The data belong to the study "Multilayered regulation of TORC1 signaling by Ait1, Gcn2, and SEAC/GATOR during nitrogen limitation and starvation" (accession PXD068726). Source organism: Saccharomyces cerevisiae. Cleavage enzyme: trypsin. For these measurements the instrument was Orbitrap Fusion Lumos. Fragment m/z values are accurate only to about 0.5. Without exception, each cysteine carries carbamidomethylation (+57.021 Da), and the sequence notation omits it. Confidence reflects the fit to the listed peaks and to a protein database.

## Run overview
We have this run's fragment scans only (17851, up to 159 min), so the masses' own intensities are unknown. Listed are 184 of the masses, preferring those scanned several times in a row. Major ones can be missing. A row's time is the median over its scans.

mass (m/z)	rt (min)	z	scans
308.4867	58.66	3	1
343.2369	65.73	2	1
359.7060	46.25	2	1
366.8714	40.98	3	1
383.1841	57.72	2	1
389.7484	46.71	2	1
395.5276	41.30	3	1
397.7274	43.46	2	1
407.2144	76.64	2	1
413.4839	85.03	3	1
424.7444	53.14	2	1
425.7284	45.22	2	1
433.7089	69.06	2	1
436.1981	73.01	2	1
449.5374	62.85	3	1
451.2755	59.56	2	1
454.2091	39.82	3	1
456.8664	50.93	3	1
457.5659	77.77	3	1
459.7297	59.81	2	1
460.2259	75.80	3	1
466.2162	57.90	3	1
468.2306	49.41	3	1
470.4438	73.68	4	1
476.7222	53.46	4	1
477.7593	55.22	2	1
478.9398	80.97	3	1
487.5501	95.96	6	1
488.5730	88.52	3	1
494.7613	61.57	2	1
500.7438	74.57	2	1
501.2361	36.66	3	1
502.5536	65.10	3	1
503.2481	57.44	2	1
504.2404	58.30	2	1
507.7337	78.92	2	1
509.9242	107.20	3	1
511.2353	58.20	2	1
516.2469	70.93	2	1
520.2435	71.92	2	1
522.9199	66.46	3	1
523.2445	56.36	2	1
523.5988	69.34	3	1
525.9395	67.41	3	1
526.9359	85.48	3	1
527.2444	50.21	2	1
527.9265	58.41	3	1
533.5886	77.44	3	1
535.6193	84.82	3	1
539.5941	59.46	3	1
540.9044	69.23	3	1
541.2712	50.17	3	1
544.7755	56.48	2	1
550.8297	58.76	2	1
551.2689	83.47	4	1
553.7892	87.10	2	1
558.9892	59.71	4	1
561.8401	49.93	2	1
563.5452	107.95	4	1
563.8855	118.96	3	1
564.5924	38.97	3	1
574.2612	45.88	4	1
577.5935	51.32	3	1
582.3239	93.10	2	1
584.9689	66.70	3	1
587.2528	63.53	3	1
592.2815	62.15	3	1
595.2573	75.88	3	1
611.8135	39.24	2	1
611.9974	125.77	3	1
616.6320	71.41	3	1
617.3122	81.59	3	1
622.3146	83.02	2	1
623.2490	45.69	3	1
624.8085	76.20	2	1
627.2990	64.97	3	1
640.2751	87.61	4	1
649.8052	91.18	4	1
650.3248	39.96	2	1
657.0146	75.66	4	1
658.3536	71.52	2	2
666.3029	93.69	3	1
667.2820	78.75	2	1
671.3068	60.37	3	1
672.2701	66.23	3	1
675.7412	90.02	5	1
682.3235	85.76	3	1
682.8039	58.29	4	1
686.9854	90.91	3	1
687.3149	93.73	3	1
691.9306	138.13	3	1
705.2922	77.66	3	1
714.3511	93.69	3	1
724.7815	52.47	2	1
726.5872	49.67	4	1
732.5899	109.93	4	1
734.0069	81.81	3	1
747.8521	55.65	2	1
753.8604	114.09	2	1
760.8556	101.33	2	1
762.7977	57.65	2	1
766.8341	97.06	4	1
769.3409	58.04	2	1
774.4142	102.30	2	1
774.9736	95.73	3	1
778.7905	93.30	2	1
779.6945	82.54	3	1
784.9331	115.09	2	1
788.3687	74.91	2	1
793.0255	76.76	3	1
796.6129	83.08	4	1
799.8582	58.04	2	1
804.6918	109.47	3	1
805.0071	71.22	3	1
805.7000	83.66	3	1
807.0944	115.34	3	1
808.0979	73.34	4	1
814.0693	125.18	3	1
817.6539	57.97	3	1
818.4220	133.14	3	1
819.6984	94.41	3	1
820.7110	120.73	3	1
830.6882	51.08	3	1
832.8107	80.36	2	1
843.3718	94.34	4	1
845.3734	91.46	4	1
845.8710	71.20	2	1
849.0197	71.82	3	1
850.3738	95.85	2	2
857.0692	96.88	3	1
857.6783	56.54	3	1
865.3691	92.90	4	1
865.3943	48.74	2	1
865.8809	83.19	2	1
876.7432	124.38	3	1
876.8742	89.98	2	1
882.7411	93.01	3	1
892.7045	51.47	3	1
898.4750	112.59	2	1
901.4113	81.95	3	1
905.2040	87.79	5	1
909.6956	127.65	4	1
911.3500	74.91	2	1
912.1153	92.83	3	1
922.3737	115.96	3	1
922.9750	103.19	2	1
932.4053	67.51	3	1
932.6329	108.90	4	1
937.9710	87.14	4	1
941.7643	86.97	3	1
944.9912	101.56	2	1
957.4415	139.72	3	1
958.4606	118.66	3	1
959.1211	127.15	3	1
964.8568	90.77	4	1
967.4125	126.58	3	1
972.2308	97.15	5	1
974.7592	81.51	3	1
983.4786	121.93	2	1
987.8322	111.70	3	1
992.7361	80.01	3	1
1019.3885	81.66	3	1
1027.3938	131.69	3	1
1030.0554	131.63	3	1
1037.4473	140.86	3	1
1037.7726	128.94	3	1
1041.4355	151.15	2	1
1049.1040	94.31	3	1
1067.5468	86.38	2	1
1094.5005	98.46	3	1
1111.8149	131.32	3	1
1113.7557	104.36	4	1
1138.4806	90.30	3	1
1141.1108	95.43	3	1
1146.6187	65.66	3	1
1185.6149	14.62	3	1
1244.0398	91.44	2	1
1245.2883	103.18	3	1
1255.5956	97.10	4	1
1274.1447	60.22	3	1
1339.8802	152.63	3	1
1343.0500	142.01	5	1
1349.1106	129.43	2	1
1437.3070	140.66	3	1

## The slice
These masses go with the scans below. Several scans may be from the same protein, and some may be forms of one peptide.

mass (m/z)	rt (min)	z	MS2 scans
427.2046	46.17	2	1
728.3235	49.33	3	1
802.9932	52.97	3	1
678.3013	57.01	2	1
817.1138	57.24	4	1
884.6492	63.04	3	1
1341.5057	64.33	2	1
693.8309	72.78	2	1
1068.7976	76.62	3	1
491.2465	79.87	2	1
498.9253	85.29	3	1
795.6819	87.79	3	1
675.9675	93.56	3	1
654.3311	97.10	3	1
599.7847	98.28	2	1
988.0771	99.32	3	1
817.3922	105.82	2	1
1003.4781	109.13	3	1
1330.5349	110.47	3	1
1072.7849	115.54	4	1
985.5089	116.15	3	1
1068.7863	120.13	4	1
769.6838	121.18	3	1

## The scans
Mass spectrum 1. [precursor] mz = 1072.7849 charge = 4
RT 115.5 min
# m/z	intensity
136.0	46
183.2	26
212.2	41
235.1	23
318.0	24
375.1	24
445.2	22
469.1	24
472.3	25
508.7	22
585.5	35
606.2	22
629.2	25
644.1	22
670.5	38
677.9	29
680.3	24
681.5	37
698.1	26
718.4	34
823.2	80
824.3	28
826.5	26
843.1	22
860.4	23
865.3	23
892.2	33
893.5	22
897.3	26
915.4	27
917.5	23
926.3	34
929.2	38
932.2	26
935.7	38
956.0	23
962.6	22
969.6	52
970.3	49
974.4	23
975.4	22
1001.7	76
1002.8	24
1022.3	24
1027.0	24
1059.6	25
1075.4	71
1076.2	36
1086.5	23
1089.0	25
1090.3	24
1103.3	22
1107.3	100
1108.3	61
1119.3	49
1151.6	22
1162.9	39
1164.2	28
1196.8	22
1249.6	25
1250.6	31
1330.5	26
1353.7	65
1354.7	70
Assignment: KESPTTY[Phospho]GAAYPYGGPLLQPNPIM[Oxidation]PGHPHNISSPIYGIR as its M+1 isotope
How sure: low
Close rivals: KES[Phospho]PTTYGAAYPYGGPLLQPNPIM[Oxidation]PGHPHNISSPIYGIR as its M+1 isotope (very low); KESPTTYGAAY[Phospho]PYGGPLLQPNPIM[Oxidation]PGHPHNISSPIYGIR as its M+1 isotope (very low); KESPTTYGAAYPY[Phospho]GGPLLQPNPIM[Oxidation]PGHPHNISSPIYGIR as its M+1 isotope (very low)
Localization is not certain.
Source protein: Pumilio homology domain family member 4 (PUF4, P25339)
Peak assignments, taking the likeliest candidate: 718.4 is y6 | 892.2 is y8 | 1119.3 is y10 | 1353.7 is y12 | 1001.7 is y18++ | 1107.3 is y20++ | 644.1 is b6 | 1249.6 is b11 | 917.5 is b17++ | 1086.5 is b20++ or b10 | 136.0 is Y immonium

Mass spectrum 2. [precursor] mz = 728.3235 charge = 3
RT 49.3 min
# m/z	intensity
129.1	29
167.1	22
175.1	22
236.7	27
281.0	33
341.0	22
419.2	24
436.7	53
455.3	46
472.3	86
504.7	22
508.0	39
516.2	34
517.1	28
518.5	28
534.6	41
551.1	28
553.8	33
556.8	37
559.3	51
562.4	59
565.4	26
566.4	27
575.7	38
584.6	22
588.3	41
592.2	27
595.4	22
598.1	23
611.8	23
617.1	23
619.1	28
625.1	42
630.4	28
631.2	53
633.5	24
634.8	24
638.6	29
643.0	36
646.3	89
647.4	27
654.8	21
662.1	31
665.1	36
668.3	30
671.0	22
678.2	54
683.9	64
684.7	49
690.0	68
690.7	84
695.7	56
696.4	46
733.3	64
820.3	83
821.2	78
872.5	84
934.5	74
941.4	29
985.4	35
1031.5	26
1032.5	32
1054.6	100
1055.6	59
Assignment: KRENDNDLS[Phospho]PNSSSSPAER
How sure: very high
Close rivals: none
Source protein: Zinc finger protein YPR022C (YPR022C, Q12139)
Peak assignments: 175.1 is y1 | 472.3 is y4 | 236.7 is y4++ | 559.3 is y5 | 646.3 is y6 | 733.3 is y7 | 820.3 is y8 | 934.5 is y9 | 1031.5 is y10 | 516.2 is y10++ | 872.5 is b7 | 436.7 is b7++ | 985.4 is b8 | 633.5 is b11-H3PO4++ | 455.3 is b11+++ or y4-NH3 | 695.7 is precursor-H3PO4+++ | 647.4 is y6 13C

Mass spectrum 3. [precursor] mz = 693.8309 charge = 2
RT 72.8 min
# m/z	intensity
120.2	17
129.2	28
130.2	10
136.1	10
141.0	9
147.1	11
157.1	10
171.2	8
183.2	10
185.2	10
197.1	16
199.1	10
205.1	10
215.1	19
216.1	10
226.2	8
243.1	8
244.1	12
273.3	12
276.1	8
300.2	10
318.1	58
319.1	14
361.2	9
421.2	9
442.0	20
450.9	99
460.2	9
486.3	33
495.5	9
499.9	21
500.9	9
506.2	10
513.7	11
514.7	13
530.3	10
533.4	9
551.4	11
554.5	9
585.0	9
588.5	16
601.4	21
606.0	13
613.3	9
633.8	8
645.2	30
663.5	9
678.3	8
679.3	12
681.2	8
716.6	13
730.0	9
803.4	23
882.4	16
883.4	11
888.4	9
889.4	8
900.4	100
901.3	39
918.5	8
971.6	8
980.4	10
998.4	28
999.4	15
Assignment: LGFAPSDAAS[Phospho]RSK
How sure: low
Close rivals: LGFAPSDAASRS[Phospho]K (very low)
Localization is not certain.
Source protein: RNA annealing protein YRA2 (YRA2, P36036)
Peak assignments, taking the likeliest candidate: 147.1 is y1 | 901.3 is y8 | 998.4 is y9 | 499.9 is y9++ | 171.2 is b2 | 318.1 is b3 | 486.3 is b5 | 129.2 is y1-H2O | 530.3 is y5-H3PO4 | 601.4 is y6-H3PO4 | 803.4 is y8-H3PO4 | 900.4 is y9-H3PO4 | 450.9 is y9-H3PO4++ | 971.6 is y10-H3PO4 | 300.2 is b3-H2O | 361.2 is a4 | 645.2 is precursor-H3PO4++ | 120.2 is F immonium | 999.4 is y9 13C

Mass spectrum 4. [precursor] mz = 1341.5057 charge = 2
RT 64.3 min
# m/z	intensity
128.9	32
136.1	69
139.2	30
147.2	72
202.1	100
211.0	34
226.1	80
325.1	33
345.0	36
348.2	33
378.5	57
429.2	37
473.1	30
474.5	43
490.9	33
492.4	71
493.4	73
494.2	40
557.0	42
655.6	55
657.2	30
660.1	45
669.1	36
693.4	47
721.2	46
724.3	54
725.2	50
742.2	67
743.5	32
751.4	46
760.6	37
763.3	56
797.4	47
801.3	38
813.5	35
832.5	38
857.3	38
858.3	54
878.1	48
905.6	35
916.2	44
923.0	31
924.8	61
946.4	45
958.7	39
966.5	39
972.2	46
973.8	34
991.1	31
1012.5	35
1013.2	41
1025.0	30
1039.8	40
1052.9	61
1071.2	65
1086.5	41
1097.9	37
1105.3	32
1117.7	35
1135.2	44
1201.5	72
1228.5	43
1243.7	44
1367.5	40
Assignment: unidentified

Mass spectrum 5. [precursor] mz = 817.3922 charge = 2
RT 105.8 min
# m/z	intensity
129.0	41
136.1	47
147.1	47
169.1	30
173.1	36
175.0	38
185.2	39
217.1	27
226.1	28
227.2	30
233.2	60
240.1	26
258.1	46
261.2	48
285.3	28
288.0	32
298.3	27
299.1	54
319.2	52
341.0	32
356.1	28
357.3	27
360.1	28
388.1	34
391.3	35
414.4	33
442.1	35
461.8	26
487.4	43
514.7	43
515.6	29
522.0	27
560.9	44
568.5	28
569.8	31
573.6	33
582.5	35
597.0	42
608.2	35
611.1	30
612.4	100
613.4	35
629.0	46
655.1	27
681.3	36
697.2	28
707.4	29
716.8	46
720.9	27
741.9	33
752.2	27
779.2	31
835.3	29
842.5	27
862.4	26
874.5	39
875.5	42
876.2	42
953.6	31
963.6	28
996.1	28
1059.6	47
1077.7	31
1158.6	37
Assignment: NGFGTPSPPS[Phospho]PPGITK
How sure: high
Close rivals: NGFGTPS[Phospho]PPSPPGITK (very low)
Localization is not certain.
Source protein: G1-specific transcriptional repressor WHI5 (WHI5, Q12416)
Peak assignments, taking the likeliest candidate: 147.1 is y1 | 612.4 is y6 | 779.2 is y7 | 876.2 is y8 | 487.4 is y9++ | 319.2 is b3 | 129.0 is y1-H2O | 681.3 is y7-H3PO4 | 875.5 is y9-H3PO4 | 522.0 is y10-H2O++ | 1059.6 is y11-H3PO4 | 613.4 is y6 13C

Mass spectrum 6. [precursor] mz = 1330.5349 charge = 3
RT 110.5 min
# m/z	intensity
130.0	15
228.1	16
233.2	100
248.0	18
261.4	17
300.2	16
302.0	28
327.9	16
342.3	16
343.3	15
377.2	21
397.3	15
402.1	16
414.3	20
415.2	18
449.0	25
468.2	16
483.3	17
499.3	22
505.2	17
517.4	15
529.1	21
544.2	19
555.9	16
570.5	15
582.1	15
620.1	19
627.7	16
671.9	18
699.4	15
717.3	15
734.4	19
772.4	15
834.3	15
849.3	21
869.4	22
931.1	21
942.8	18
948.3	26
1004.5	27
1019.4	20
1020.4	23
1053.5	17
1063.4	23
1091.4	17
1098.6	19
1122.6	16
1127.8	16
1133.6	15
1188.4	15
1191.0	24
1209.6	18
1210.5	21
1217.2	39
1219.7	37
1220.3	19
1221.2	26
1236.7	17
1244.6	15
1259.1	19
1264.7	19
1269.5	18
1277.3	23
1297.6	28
Assignment: FIDDAIEDTSLDSNDDGGEGNGQS[Phospho]YDDDVDNDKETK as its M+1 isotope
How sure: very low
Close rivals: FIDDAIEDTSLDS[Phospho]NDDGGEGNGQSYDDDVDNDKETK as its M+1 isotope (very low); FIDDAIEDTS[Phospho]LDSNDDGGEGNGQSYDDDVDNDKETK as its M+1 isotope (very low); FIDDAIEDTSLDSNDDGGEGNGQSY[Phospho]DDDVDNDKETK as its M+1 isotope (very low)
Localization is not certain.
Source protein: Bud site selection protein 14 (BUD14, P27637), if the peptide is right
Peak assignments, taking the likeliest candidate: 248.0 is y2 | 377.2 is y3 | 505.2 is y4 | 734.4 is y6 | 849.3 is y7 | 948.3 is y8 | 1063.4 is y9 | 1020.4 is b9 | 1091.4 is b21++ | 130.0 is y1-NH3 | 717.3 is y6-NH3 | 544.2 is b5-H2O | 233.2 is a2 | 1297.6 is precursor-H3PO4+++

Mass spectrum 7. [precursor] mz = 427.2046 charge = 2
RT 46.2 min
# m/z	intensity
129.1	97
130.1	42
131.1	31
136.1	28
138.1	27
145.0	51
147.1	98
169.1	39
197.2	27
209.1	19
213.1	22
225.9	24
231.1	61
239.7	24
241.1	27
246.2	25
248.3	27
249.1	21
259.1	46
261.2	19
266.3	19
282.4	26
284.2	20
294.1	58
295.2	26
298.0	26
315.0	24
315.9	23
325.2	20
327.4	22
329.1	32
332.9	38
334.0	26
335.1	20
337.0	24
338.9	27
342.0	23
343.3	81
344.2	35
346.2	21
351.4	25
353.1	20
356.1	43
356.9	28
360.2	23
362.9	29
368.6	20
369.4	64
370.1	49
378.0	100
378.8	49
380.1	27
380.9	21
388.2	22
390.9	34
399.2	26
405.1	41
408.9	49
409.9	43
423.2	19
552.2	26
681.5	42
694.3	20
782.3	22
Assignment: unidentified

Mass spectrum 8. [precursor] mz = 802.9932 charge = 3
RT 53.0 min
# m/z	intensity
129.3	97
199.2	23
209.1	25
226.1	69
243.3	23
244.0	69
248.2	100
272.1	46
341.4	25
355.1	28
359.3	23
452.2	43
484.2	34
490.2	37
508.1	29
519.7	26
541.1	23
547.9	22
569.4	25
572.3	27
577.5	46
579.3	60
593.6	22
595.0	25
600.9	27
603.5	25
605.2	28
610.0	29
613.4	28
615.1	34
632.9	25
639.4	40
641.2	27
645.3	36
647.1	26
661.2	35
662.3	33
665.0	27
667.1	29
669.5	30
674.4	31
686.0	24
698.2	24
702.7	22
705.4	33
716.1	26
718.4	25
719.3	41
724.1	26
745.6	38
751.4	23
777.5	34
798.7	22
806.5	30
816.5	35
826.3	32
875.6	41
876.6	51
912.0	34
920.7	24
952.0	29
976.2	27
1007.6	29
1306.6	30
Assignment: ENENATSEKDS[Phospho]DSNSNDLETK
How sure: low
Close rivals: ENENATSEKDSDS[Phospho]NSNDLETK (very low); ENENATS[Phospho]EKDSDSNSNDLETK (very low); ENENAT[Phospho]SEKDSDSNSNDLETK (very low)
Localization is not certain.
Source protein: Fork head protein homolog 2 (FKH2, P41813)
Peak assignments, taking the likeliest candidate: 248.2 is y2 | 490.2 is y4 | 605.2 is y5 | 719.3 is y6 | 806.5 is y7 | 1007.6 is y9 | 645.3 is y11++ | 702.7 is y12++ | 244.0 is b2 | 876.6 is y16-H3PO4++ | 912.0 is y17-H3PO4++ | 952.0 is y17-H2O++ | 226.1 is b2-H2O | 355.1 is b3-H2O | 541.1 is b5-NH3 | 641.2 is b6-H2O or y17+++

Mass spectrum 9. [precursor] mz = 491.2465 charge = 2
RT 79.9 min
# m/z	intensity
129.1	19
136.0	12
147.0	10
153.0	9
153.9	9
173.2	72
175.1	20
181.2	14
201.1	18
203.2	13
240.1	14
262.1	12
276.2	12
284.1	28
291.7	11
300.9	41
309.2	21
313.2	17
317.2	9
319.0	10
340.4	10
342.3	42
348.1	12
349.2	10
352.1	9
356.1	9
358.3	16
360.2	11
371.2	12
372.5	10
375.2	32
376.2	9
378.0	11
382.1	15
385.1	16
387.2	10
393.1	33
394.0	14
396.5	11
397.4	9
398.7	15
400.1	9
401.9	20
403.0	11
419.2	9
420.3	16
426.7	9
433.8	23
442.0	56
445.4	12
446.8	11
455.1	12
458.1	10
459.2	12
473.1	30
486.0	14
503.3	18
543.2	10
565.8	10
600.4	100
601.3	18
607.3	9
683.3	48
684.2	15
Assignment: SLT[Phospho]PQSLR
How sure: high
Close rivals: none
Source protein: Regulator of Ty1 transposition protein 105 (RTT105, P40063)
Peak assignments: 175.1 is y1 | 375.2 is y3 | 503.3 is y4 | 600.4 is y5 | 300.9 is y5++ | 201.1 is b2 | 382.1 is b3 | 607.3 is b5 | 683.3 is y6-H3PO4 | 342.3 is y6-H3PO4++ | 284.1 is b3-H3PO4 | 173.2 is a2 | 442.0 is precursor-H3PO4++ | 376.2 is y3 13C | 601.3 is y5 13C | 684.2 is y6-H3PO4 13C

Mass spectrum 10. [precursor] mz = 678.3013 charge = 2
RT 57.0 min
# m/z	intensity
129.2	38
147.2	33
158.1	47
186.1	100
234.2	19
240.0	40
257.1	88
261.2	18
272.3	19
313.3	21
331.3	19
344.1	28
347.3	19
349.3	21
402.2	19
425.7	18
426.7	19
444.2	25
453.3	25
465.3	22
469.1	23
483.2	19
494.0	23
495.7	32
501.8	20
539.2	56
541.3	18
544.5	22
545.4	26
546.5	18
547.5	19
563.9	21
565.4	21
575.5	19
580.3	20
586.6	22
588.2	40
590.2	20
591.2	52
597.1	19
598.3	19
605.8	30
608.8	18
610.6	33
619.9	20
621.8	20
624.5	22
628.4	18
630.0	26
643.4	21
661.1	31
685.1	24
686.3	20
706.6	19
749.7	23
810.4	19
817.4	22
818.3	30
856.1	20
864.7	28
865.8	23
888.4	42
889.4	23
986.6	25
Assignment: NAAIAS[Phospho]SAEEANK
How sure: moderate
Close rivals: NAAIASS[Phospho]AEEANK (very low)
Localization is not certain.
Source protein: F-actin-capping protein subunit beta (CAP2, P13517)
Peak assignments, taking the likeliest candidate: 147.2 is y1 | 261.2 is y2 | 661.1 is y6 | 331.3 is y6++ | 494.0 is y9++ | 186.1 is b2 | 257.1 is b3 | 129.2 is y1-H2O | 444.2 is y4-NH3 | 817.4 is y8-H3PO4 | 888.4 is y9-H3PO4 | 240.0 is b3-NH3 | 158.1 is a2 | 590.2 is y5 or b6-H2O | 889.4 is y9-H3PO4 13C

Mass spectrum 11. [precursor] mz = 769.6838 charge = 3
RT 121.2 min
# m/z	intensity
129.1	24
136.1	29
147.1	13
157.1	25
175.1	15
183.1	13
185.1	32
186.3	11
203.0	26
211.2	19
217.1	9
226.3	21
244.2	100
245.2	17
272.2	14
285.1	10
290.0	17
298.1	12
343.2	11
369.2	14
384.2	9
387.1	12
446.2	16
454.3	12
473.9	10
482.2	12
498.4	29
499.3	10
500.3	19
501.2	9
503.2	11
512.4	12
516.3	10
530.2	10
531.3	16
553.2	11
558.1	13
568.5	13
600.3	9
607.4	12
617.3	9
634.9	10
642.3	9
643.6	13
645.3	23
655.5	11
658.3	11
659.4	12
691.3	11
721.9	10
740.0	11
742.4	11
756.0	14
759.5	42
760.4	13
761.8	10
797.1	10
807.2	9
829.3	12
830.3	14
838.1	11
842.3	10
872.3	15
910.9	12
Assignment: SDSPLYQTFS[Phospho]NDINSQSVPK
How sure: high
Close rivals: SDSPLYQT[Phospho]FSNDINSQSVPK (very low)
Localization is not certain.
Source protein: Uncharacterized protein YPR084W (YPR084W, Q06821)
Peak assignments, taking the likeliest candidate: 147.1 is y1 | 244.2 is y2 | 343.2 is y3 | 645.3 is y6 | 759.5 is y7 | 872.3 is y8 | 634.9 is y11++ | 203.0 is b2 | 290.0 is b3 | 387.1 is b4 | 500.3 is b5 | 129.1 is y1-H2O | 185.1 is b2-H2O | 369.2 is b4-H2O | 482.2 is b5-H2O | 136.1 is Y immonium | 760.4 is y7 13C

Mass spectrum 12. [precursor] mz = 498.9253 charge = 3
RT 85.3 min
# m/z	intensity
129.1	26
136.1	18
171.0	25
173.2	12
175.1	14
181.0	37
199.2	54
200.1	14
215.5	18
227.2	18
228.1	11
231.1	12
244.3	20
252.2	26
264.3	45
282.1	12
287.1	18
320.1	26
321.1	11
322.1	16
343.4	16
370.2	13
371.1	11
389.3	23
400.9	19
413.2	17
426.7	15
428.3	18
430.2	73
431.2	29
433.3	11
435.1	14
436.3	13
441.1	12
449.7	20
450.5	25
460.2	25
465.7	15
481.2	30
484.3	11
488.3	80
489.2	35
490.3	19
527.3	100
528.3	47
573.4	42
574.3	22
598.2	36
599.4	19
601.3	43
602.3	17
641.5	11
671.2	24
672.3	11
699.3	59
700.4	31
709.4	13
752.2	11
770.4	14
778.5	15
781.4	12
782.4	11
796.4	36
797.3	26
Assignment: RYS[Phospho]VIPTAPPSAR
How sure: very high
Close rivals: none
Source protein: 6-phosphofructo-2-kinase 1 (PFK26, P40433)
Peak assignments: 175.1 is y1 | 430.2 is y4 | 527.3 is y5 | 264.3 is y5++ | 598.2 is y6 | 320.1 is b2 | 244.3 is b3++ | 413.2 is y4-NH3 | 488.3 is b4-H3PO4 | 601.3 is b5-H3PO4 | 484.3 is b9-H3PO4++ | 129.1 is a1 | 699.3 is y7 or b5 | 796.4 is y8 or b6 | 136.1 is Y immonium | 431.2 is y4 13C | 489.2 is b4-H3PO4 13C | 528.3 is y5 13C | 599.4 is y6 13C | 602.3 is b5-H3PO4 13C

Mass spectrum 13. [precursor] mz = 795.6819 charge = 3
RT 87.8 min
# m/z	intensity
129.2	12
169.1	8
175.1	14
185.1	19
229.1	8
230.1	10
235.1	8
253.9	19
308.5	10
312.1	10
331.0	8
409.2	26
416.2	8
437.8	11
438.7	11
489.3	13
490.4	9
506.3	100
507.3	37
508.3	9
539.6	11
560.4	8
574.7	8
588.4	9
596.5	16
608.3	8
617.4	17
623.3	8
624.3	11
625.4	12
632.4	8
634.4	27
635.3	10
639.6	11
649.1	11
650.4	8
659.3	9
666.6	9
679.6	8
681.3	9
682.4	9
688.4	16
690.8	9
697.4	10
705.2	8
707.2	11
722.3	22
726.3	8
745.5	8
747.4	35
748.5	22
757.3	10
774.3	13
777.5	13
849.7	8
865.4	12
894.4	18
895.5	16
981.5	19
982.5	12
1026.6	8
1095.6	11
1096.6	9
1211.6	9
Assignment: NNS[Phospho]RAVS[Phospho]TANDNSFLQPPHR
How sure: low
Close rivals: NNS[Phospho]RAVST[Phospho]ANDNSFLQPPHR (very low); NNS[Phospho]RAVSTANDNS[Phospho]FLQPPHR (very low)
Localization is not certain.
Source protein: Beta-glucan synthesis-associated protein KRE6 (KRE6, P32486)
Peak assignments, taking the likeliest candidate: 175.1 is y1 | 409.2 is y3 | 506.3 is y4 | 634.4 is y5 | 747.4 is y6 | 894.4 is y7 | 981.5 is y8 | 1095.6 is y9 | 229.1 is b2 | 623.3 is b5 | 722.3 is b6 | 489.3 is y4-NH3 | 624.3 is b6-H3PO4 | 697.4 is b13-H3PO4++ | 312.1 is y2 or b5++ | 588.4 is b10++ or y15+++ | 507.3 is y4 13C | 635.3 is y5 13C | 748.5 is y6 13C | 982.5 is y8 13C | 1096.6 is y9 13C

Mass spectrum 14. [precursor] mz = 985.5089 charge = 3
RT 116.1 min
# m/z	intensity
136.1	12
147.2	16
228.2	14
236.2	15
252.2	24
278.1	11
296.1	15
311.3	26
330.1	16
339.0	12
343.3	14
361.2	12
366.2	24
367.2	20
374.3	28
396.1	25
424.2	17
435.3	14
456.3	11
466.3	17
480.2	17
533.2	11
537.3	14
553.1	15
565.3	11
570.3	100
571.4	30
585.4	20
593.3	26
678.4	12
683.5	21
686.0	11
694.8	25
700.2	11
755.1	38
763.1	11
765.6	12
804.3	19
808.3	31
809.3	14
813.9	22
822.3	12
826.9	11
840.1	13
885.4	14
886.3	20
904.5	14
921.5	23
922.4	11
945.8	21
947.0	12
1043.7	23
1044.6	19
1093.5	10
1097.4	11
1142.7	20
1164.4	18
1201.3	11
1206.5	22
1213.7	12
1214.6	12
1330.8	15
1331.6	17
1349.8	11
Assignment: VEHNITNIDGATT[Phospho]PPTAVASTTIPVNIK
How sure: moderate
Close rivals: VEHNITNIDGAT[Phospho]TPPTAVASTTIPVNIK (very low)
Localization is not certain.
Source protein: Protein STB3 (STB3, Q12427)
Peak assignments, taking the likeliest candidate: 147.2 is y1 | 374.3 is y3 | 570.3 is y5 | 683.5 is y6 | 885.4 is y8 | 1043.7 is y10 | 1142.7 is y11 | 1213.7 is y12 | 755.1 is y15++ | 366.2 is b3 | 480.2 is b4 | 593.3 is b5 | 808.3 is b7 | 921.5 is b8 | 1093.5 is b10 | 1164.4 is b11 | 456.3 is y4-NH3 | 904.5 is b8-NH3 | 571.4 is y5 13C | 809.3 is b7 13C | 922.4 is b8 13C | 1044.6 is y10 13C

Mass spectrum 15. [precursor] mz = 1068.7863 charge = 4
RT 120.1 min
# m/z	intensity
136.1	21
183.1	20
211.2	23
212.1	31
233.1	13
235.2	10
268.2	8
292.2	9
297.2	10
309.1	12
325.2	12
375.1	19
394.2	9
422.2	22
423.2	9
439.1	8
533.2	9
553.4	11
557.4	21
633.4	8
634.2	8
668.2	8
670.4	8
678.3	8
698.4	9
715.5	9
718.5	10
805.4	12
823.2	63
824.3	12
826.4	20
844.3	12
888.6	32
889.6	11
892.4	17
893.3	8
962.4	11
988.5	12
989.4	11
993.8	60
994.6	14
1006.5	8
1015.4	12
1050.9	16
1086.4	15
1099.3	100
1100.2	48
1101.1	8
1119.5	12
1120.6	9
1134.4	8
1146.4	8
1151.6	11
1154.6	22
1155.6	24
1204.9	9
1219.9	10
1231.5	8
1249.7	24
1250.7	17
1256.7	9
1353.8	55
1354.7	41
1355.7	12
Assignment: KESPTTY[Phospho]GAAYPYGGPLLQPNPIMPGHPHNISSPIYGIR as its M+1 isotope
How sure: very low
Close rivals: KES[Phospho]PTTYGAAYPYGGPLLQPNPIMPGHPHNISSPIYGIR as its M+1 isotope (very low); KESPTTYGAAY[Phospho]PYGGPLLQPNPIMPGHPHNISSPIYGIR as its M+1 isotope (very low); KESPT[Phospho]TYGAAYPYGGPLLQPNPIMPGHPHNISSPIYGIR as its M+1 isotope (very low)
Localization is not certain.
Source protein: Pumilio homology domain family member 4 (PUF4, P25339), if the peptide is right
Peak assignments, taking the likeliest candidate: 718.5 is y6 | 805.4 is y7 | 892.4 is y8 | 1119.5 is y10 | 1256.7 is y11 | 1353.8 is y12 | 823.2 is y15++ | 888.6 is y16++ | 993.8 is y18++ | 1050.9 is y19++ | 1099.3 is y20++ | 1219.9 is y22++ | 1015.4 is b9 | 988.5 is y9-NH3 | 1231.5 is b11-H2O | 1086.4 is b10 or b20++ | 136.1 is Y immonium | 893.3 is y8 13C | 1120.6 is y10 13C | 1354.7 is y12 13C

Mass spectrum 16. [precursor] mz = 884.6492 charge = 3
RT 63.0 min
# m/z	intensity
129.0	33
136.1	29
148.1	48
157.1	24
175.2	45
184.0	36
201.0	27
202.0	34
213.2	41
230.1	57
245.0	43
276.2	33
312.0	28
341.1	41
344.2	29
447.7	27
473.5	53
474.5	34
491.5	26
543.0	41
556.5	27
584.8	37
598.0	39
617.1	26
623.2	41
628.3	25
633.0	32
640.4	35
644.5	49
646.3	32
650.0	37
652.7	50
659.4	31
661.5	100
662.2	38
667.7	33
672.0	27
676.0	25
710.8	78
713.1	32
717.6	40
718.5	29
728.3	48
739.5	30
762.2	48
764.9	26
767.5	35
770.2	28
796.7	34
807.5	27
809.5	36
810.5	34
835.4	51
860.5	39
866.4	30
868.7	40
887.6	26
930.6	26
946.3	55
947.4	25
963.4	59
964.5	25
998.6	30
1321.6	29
Assignment: unknown

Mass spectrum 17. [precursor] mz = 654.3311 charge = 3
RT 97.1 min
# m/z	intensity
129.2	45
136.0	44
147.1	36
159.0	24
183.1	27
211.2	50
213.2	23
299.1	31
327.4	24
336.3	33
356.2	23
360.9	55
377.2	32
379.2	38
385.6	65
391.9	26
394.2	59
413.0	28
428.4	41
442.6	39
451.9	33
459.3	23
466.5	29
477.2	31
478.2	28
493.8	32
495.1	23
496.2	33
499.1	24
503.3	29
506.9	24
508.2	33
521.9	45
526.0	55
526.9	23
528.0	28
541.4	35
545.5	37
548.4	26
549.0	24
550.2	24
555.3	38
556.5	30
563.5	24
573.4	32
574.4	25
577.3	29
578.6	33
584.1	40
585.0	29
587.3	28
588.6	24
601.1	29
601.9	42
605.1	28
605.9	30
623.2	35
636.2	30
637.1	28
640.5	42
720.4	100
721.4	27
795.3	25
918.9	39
Assignment: KYDGHVSMPLLPPTT[Phospho]PK
How sure: high
Close rivals: none
Source protein: G1-specific transcriptional repressor WHI5 (WHI5, Q12416)
Peak assignments: 147.1 is y1 | 213.2 is y3++ | 526.0 is y4 | 623.2 is y5 | 720.4 is y6 | 360.9 is y6++ | 601.1 is b5 | 394.2 is b7++ | 508.2 is b9++ | 379.2 is a3 | 136.0 is Y immonium | 526.9 is y4 13C | 721.4 is y6 13C

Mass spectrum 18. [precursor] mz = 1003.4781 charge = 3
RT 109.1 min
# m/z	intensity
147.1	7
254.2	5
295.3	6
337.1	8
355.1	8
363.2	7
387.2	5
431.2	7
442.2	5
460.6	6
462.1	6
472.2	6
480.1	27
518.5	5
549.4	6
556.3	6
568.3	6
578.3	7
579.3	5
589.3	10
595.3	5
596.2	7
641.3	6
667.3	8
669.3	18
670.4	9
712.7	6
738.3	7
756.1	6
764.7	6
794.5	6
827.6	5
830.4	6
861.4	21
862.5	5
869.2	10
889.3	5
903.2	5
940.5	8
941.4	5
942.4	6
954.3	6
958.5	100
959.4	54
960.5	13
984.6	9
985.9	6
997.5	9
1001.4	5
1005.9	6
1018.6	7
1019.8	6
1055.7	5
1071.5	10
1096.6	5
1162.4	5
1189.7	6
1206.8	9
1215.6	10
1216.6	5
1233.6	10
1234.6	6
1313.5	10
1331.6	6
Assignment: TRTQS[Phospho]ISFDNTPSSTSFIPPTNSVSEK
How sure: very low
Close rivals: TRTQSIS[Phospho]FDNTPSSTSFIPPTNSVSEK (very low); T[Phospho]RTQSISFDNTPSSTSFIPPTNSVSEK (very low); TRT[Phospho]QSISFDNTPSSTSFIPPTNSVSEK (very low)
Localization is not certain.
Source protein: Pumilio homology domain family member 4 (PUF4, P25339)
Peak assignments, taking the likeliest candidate: 147.1 is y1 | 363.2 is y3 | 549.4 is y5 | 861.4 is y8 | 431.2 is y8++ | 958.5 is y9 | 480.1 is y9++ | 1071.5 is y10 | 1001.4 is b8 | 1331.6 is b11 | 940.5 is y9-H2O | 556.3 is b5-H3PO4 | 669.3 is b6-H3PO4 | 1018.6 is b9-H3PO4 | 1233.6 is b11-H3PO4 | 1313.5 is b11-H2O | 997.5 is precursor-H2O+++ | 670.4 is b6-H3PO4 13C | 862.5 is y8 13C | 959.4 is y9 13C | 1234.6 is b11-H3PO4 13C

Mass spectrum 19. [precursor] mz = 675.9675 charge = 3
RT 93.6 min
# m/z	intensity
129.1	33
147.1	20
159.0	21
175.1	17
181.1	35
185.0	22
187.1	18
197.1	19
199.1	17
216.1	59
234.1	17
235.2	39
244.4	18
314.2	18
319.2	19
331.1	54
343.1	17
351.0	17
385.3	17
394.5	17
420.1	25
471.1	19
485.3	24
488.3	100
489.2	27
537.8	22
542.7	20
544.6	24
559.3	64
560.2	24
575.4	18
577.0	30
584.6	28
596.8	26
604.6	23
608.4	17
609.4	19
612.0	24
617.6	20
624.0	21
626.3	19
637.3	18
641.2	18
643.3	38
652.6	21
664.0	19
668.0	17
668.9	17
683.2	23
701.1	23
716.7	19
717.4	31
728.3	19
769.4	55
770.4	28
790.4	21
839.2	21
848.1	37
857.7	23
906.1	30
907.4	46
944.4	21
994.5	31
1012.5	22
Assignment: SQDFFGPHSSS[Phospho]PIAPSER
How sure: moderate
Close rivals: SQDFFGPHSS[Phospho]SPIAPSER (very low); SQDFFGPHS[Phospho]SSPIAPSER (very low)
Localization is not certain.
Source protein: Regulator of Ty1 transposition protein 105 (RTT105, P40063)
Peak assignments, taking the likeliest candidate: 175.1 is y1 | 488.3 is y4 | 559.3 is y5 | 769.4 is y7 | 385.3 is y7++ | 848.1 is y15++ | 906.1 is y16++ | 216.1 is b2 | 331.1 is b3 | 1012.5 is y10-H3PO4 | 575.4 is y11-H3PO4++ | 199.1 is b2-NH3 | 668.9 is b12-H2O++ | 624.0 is y12-H3PO4++ or y11++ | 643.3 is precursor-H3PO4+++ | 489.2 is y4 13C | 560.2 is y5 13C | 770.4 is y7 13C

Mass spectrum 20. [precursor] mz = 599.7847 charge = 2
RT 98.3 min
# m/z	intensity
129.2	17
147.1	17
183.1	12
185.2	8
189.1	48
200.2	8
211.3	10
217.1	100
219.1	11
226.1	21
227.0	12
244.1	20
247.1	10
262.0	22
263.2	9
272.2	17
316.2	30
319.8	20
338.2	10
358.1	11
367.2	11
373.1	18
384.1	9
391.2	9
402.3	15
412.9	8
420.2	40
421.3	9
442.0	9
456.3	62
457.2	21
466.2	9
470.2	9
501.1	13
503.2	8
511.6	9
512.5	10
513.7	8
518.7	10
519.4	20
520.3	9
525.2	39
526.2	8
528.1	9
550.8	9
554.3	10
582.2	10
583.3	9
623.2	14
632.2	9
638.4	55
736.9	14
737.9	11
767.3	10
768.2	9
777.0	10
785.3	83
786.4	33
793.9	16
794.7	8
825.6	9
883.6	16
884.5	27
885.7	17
Assignment: SEVFLS[Phospho]PSPR
How sure: very high
Close rivals: none
Source protein: G1-specific transcriptional repressor WHI5 (WHI5, Q12416)
Peak assignments: 272.2 is y2 | 456.3 is y4 | 623.2 is y5 | 217.1 is b2 | 316.2 is b3 | 525.2 is y5-H3PO4 | 638.4 is y6-H3PO4 | 785.3 is y7-H3PO4 | 884.5 is y8-H3PO4 | 189.1 is a2 | 550.8 is precursor-H3PO4++ | 457.2 is y4 13C | 526.2 is y5-H3PO4 13C | 786.4 is y7-H3PO4 13C | 885.7 is y8-H3PO4 13C

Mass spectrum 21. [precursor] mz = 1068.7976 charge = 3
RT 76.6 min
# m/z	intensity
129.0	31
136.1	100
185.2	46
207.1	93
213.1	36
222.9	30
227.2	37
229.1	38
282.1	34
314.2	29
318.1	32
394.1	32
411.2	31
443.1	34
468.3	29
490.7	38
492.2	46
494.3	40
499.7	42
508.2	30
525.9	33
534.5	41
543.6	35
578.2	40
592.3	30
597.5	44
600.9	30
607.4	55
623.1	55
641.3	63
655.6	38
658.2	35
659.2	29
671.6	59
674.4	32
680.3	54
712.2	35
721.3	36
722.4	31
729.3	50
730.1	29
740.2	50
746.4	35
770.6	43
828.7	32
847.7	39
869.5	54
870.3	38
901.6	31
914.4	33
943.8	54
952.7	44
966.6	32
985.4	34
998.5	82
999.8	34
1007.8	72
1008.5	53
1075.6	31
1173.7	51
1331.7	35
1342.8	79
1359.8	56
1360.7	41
Assignment: QQHRPVPATSAGEPTDETEPESDT[Phospho]EVETS
How sure: very low
Close rivals: QQHRPVPATSAGEPTDETEPES[Phospho]DTEVETS (very low); QQHRPVPATSAGEPTDET[Phospho]EPESDTEVETS (very low)
Localization is not certain.
Source protein: G1-specific transcriptional repressor WHI5 (WHI5, Q12416)
Peak assignments, taking the likeliest candidate: 207.1 is y2 | 394.1 is b3 | 746.4 is b6 | 508.2 is b9++ | 1359.8 is b13 | 901.6 is b17++ | 229.1 is a2 | 1173.7 is b11 or y10 | 1360.7 is b13 13C

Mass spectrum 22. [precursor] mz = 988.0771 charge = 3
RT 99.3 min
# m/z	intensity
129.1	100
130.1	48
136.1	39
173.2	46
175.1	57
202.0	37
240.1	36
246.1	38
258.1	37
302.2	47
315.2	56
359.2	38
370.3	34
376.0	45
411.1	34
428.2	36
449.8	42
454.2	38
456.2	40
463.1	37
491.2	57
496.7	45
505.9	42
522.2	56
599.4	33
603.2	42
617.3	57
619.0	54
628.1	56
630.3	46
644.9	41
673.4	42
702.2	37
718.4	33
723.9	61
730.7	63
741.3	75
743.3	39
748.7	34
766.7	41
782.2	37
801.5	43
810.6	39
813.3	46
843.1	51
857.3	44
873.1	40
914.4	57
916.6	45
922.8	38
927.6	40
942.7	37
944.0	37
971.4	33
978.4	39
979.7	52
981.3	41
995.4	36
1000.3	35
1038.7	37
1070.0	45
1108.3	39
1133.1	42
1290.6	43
Assignment: DGESLSSSVHYQPQGS[Phospho]DSS[Phospho]LLHDNSR
How sure: very low
Close rivals: DGESLSSSVHYQPQGS[Phospho]DS[Phospho]SLLHDNSR (very low); DGES[Phospho]LSSSVHYQPQGSDSS[Phospho]LLHDNSR (very low); DGESLSSSVHYQPQGSDS[Phospho]S[Phospho]LLHDNSR (very low)
Localization is not certain.
Source protein: Beta-glucan synthesis-associated protein KRE6 (KRE6, P32486), if the peptide is right
Peak assignments, taking the likeliest candidate: 175.1 is y1 | 376.0 is y3 | 491.2 is y4 | 628.1 is y5 | 741.3 is y6 | 1108.3 is y9 | 302.2 is b3 | 1290.6 is b12 | 971.4 is b18++ | 136.1 is Y immonium

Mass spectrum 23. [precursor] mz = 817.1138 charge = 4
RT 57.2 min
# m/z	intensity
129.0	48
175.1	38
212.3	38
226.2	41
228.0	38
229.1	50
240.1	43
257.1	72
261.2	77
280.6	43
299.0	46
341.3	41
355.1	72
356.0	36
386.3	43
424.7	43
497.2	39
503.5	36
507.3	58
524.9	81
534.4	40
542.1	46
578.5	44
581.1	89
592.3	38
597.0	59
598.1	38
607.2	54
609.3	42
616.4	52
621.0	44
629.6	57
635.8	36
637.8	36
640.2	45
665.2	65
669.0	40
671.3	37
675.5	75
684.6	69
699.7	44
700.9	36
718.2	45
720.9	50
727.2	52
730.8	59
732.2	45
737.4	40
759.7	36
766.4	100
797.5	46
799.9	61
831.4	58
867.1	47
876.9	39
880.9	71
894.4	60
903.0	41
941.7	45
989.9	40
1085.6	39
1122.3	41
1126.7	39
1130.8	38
Assignment: ARS[Phospho]PLHSNSNNTNNNGANNSNLQTSGMENK
How sure: moderate
Close rivals: ARSPLHSNS[Phospho]NNTNNNGANNSNLQTSGMENK (very low); ARSPLHS[Phospho]NSNNTNNNGANNSNLQTSGMENK (very low); ARSPLHSNSNNTNNNGANNS[Phospho]NLQTSGMENK (very low)
Localization is not certain.
Source protein: Fork head protein homolog 2 (FKH2, P41813)
Peak assignments, taking the likeliest candidate: 261.2 is y2 | 578.5 is y5 | 665.2 is y6 | 766.4 is y7 | 894.4 is y8 | 228.0 is b2 | 737.4 is b13++

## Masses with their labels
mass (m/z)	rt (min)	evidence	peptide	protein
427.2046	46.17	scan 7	unassigned	-
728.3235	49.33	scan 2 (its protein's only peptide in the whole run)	KRENDNDLS[Phospho]PNSSSSPAER	YPR022C (rests on one peptide)
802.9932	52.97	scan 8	ENENATSEKDS[Phospho]DSNSNDLETK (site uncertain)	FKH2
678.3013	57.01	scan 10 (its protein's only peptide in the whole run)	NAAIAS[Phospho]SAEEANK (site uncertain)	CAP2 (rests on one peptide)
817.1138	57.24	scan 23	ARS[Phospho]PLHSNSNNTNNNGANNSNLQTSGMENK (site uncertain)	FKH2
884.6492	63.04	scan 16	unassigned	-
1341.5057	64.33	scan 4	unassigned	-
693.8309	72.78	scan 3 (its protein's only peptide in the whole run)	LGFAPSDAAS[Phospho]RSK (site uncertain)	YRA2 (rests on one peptide)
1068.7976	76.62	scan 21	QQHRPVPATSAGEPTDETEPESDT[Phospho]EVETS (site uncertain)	WHI5
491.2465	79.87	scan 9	SLT[Phospho]PQSLR	RTT105
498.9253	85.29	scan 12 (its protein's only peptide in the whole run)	RYS[Phospho]VIPTAPPSAR	PFK26 (rests on one peptide)
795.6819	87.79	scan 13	NNS[Phospho]RAVS[Phospho]TANDNSFLQPPHR (site uncertain)	KRE6
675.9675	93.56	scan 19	SQDFFGPHSSS[Phospho]PIAPSER (site uncertain)	RTT105
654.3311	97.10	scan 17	KYDGHVSMPLLPPTT[Phospho]PK	WHI5
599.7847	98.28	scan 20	SEVFLS[Phospho]PSPR	WHI5
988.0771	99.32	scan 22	DGESLSSSVHYQPQGS[Phospho]DSS[Phospho]LLHDNSR (only a guess)	KRE6, if the peptide is right
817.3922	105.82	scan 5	NGFGTPSPPS[Phospho]PPGITK (site uncertain)	WHI5
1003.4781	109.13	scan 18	TRTQS[Phospho]ISFDNTPSSTSFIPPTNSVSEK (site uncertain)	PUF4
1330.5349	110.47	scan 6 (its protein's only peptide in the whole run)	FIDDAIEDTSLDSNDDGGEGNGQS[Phospho]YDDDVDNDKETK as its M+1 isotope (only a guess)	BUD14, if the peptide is right (rests on one peptide)
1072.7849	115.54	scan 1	KESPTTY[Phospho]GAAYPYGGPLLQPNPIM[Oxidation]PGHPHNISSPIYGIR as its M+1 isotope (site uncertain)	PUF4
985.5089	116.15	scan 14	VEHNITNIDGATT[Phospho]PPTAVASTTIPVNIK (site uncertain)	STB3
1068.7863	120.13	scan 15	KESPTTY[Phospho]GAAYPYGGPLLQPNPIMPGHPHNISSPIYGIR as its M+1 isotope (only a guess)	PUF4, if the peptide is right
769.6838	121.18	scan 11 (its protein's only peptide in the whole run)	SDSPLYQTFS[Phospho]NDINSQSVPK (site uncertain)	YPR084W (rests on one peptide)

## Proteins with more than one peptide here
- Scans 1 and 18: 2 peptides of Pumilio homology domain family member 4 (PUF4, P25339). These scans cover residues 250-276 and 298-336 of its 888 residues. Scan 15 may belong here too.
- Scans 5, 17, 20 and 21: 4 peptides of G1-specific transcriptional repressor WHI5 (WHI5, Q12416). These scans cover residues 53-68, 129-145, 149-158 and 267-295 of its 295 residues.
- Scans 8 and 23: 2 peptides of Fork head protein homolog 2 (FKH2, P41813). These scans cover residues 706-735 and 808-828 of its 862 residues.
- Scans 9 and 19: 2 peptides of Regulator of Ty1 transposition protein 105 (RTT105, P40063). These scans cover residues 34-41 and 78-95 of its 208 residues.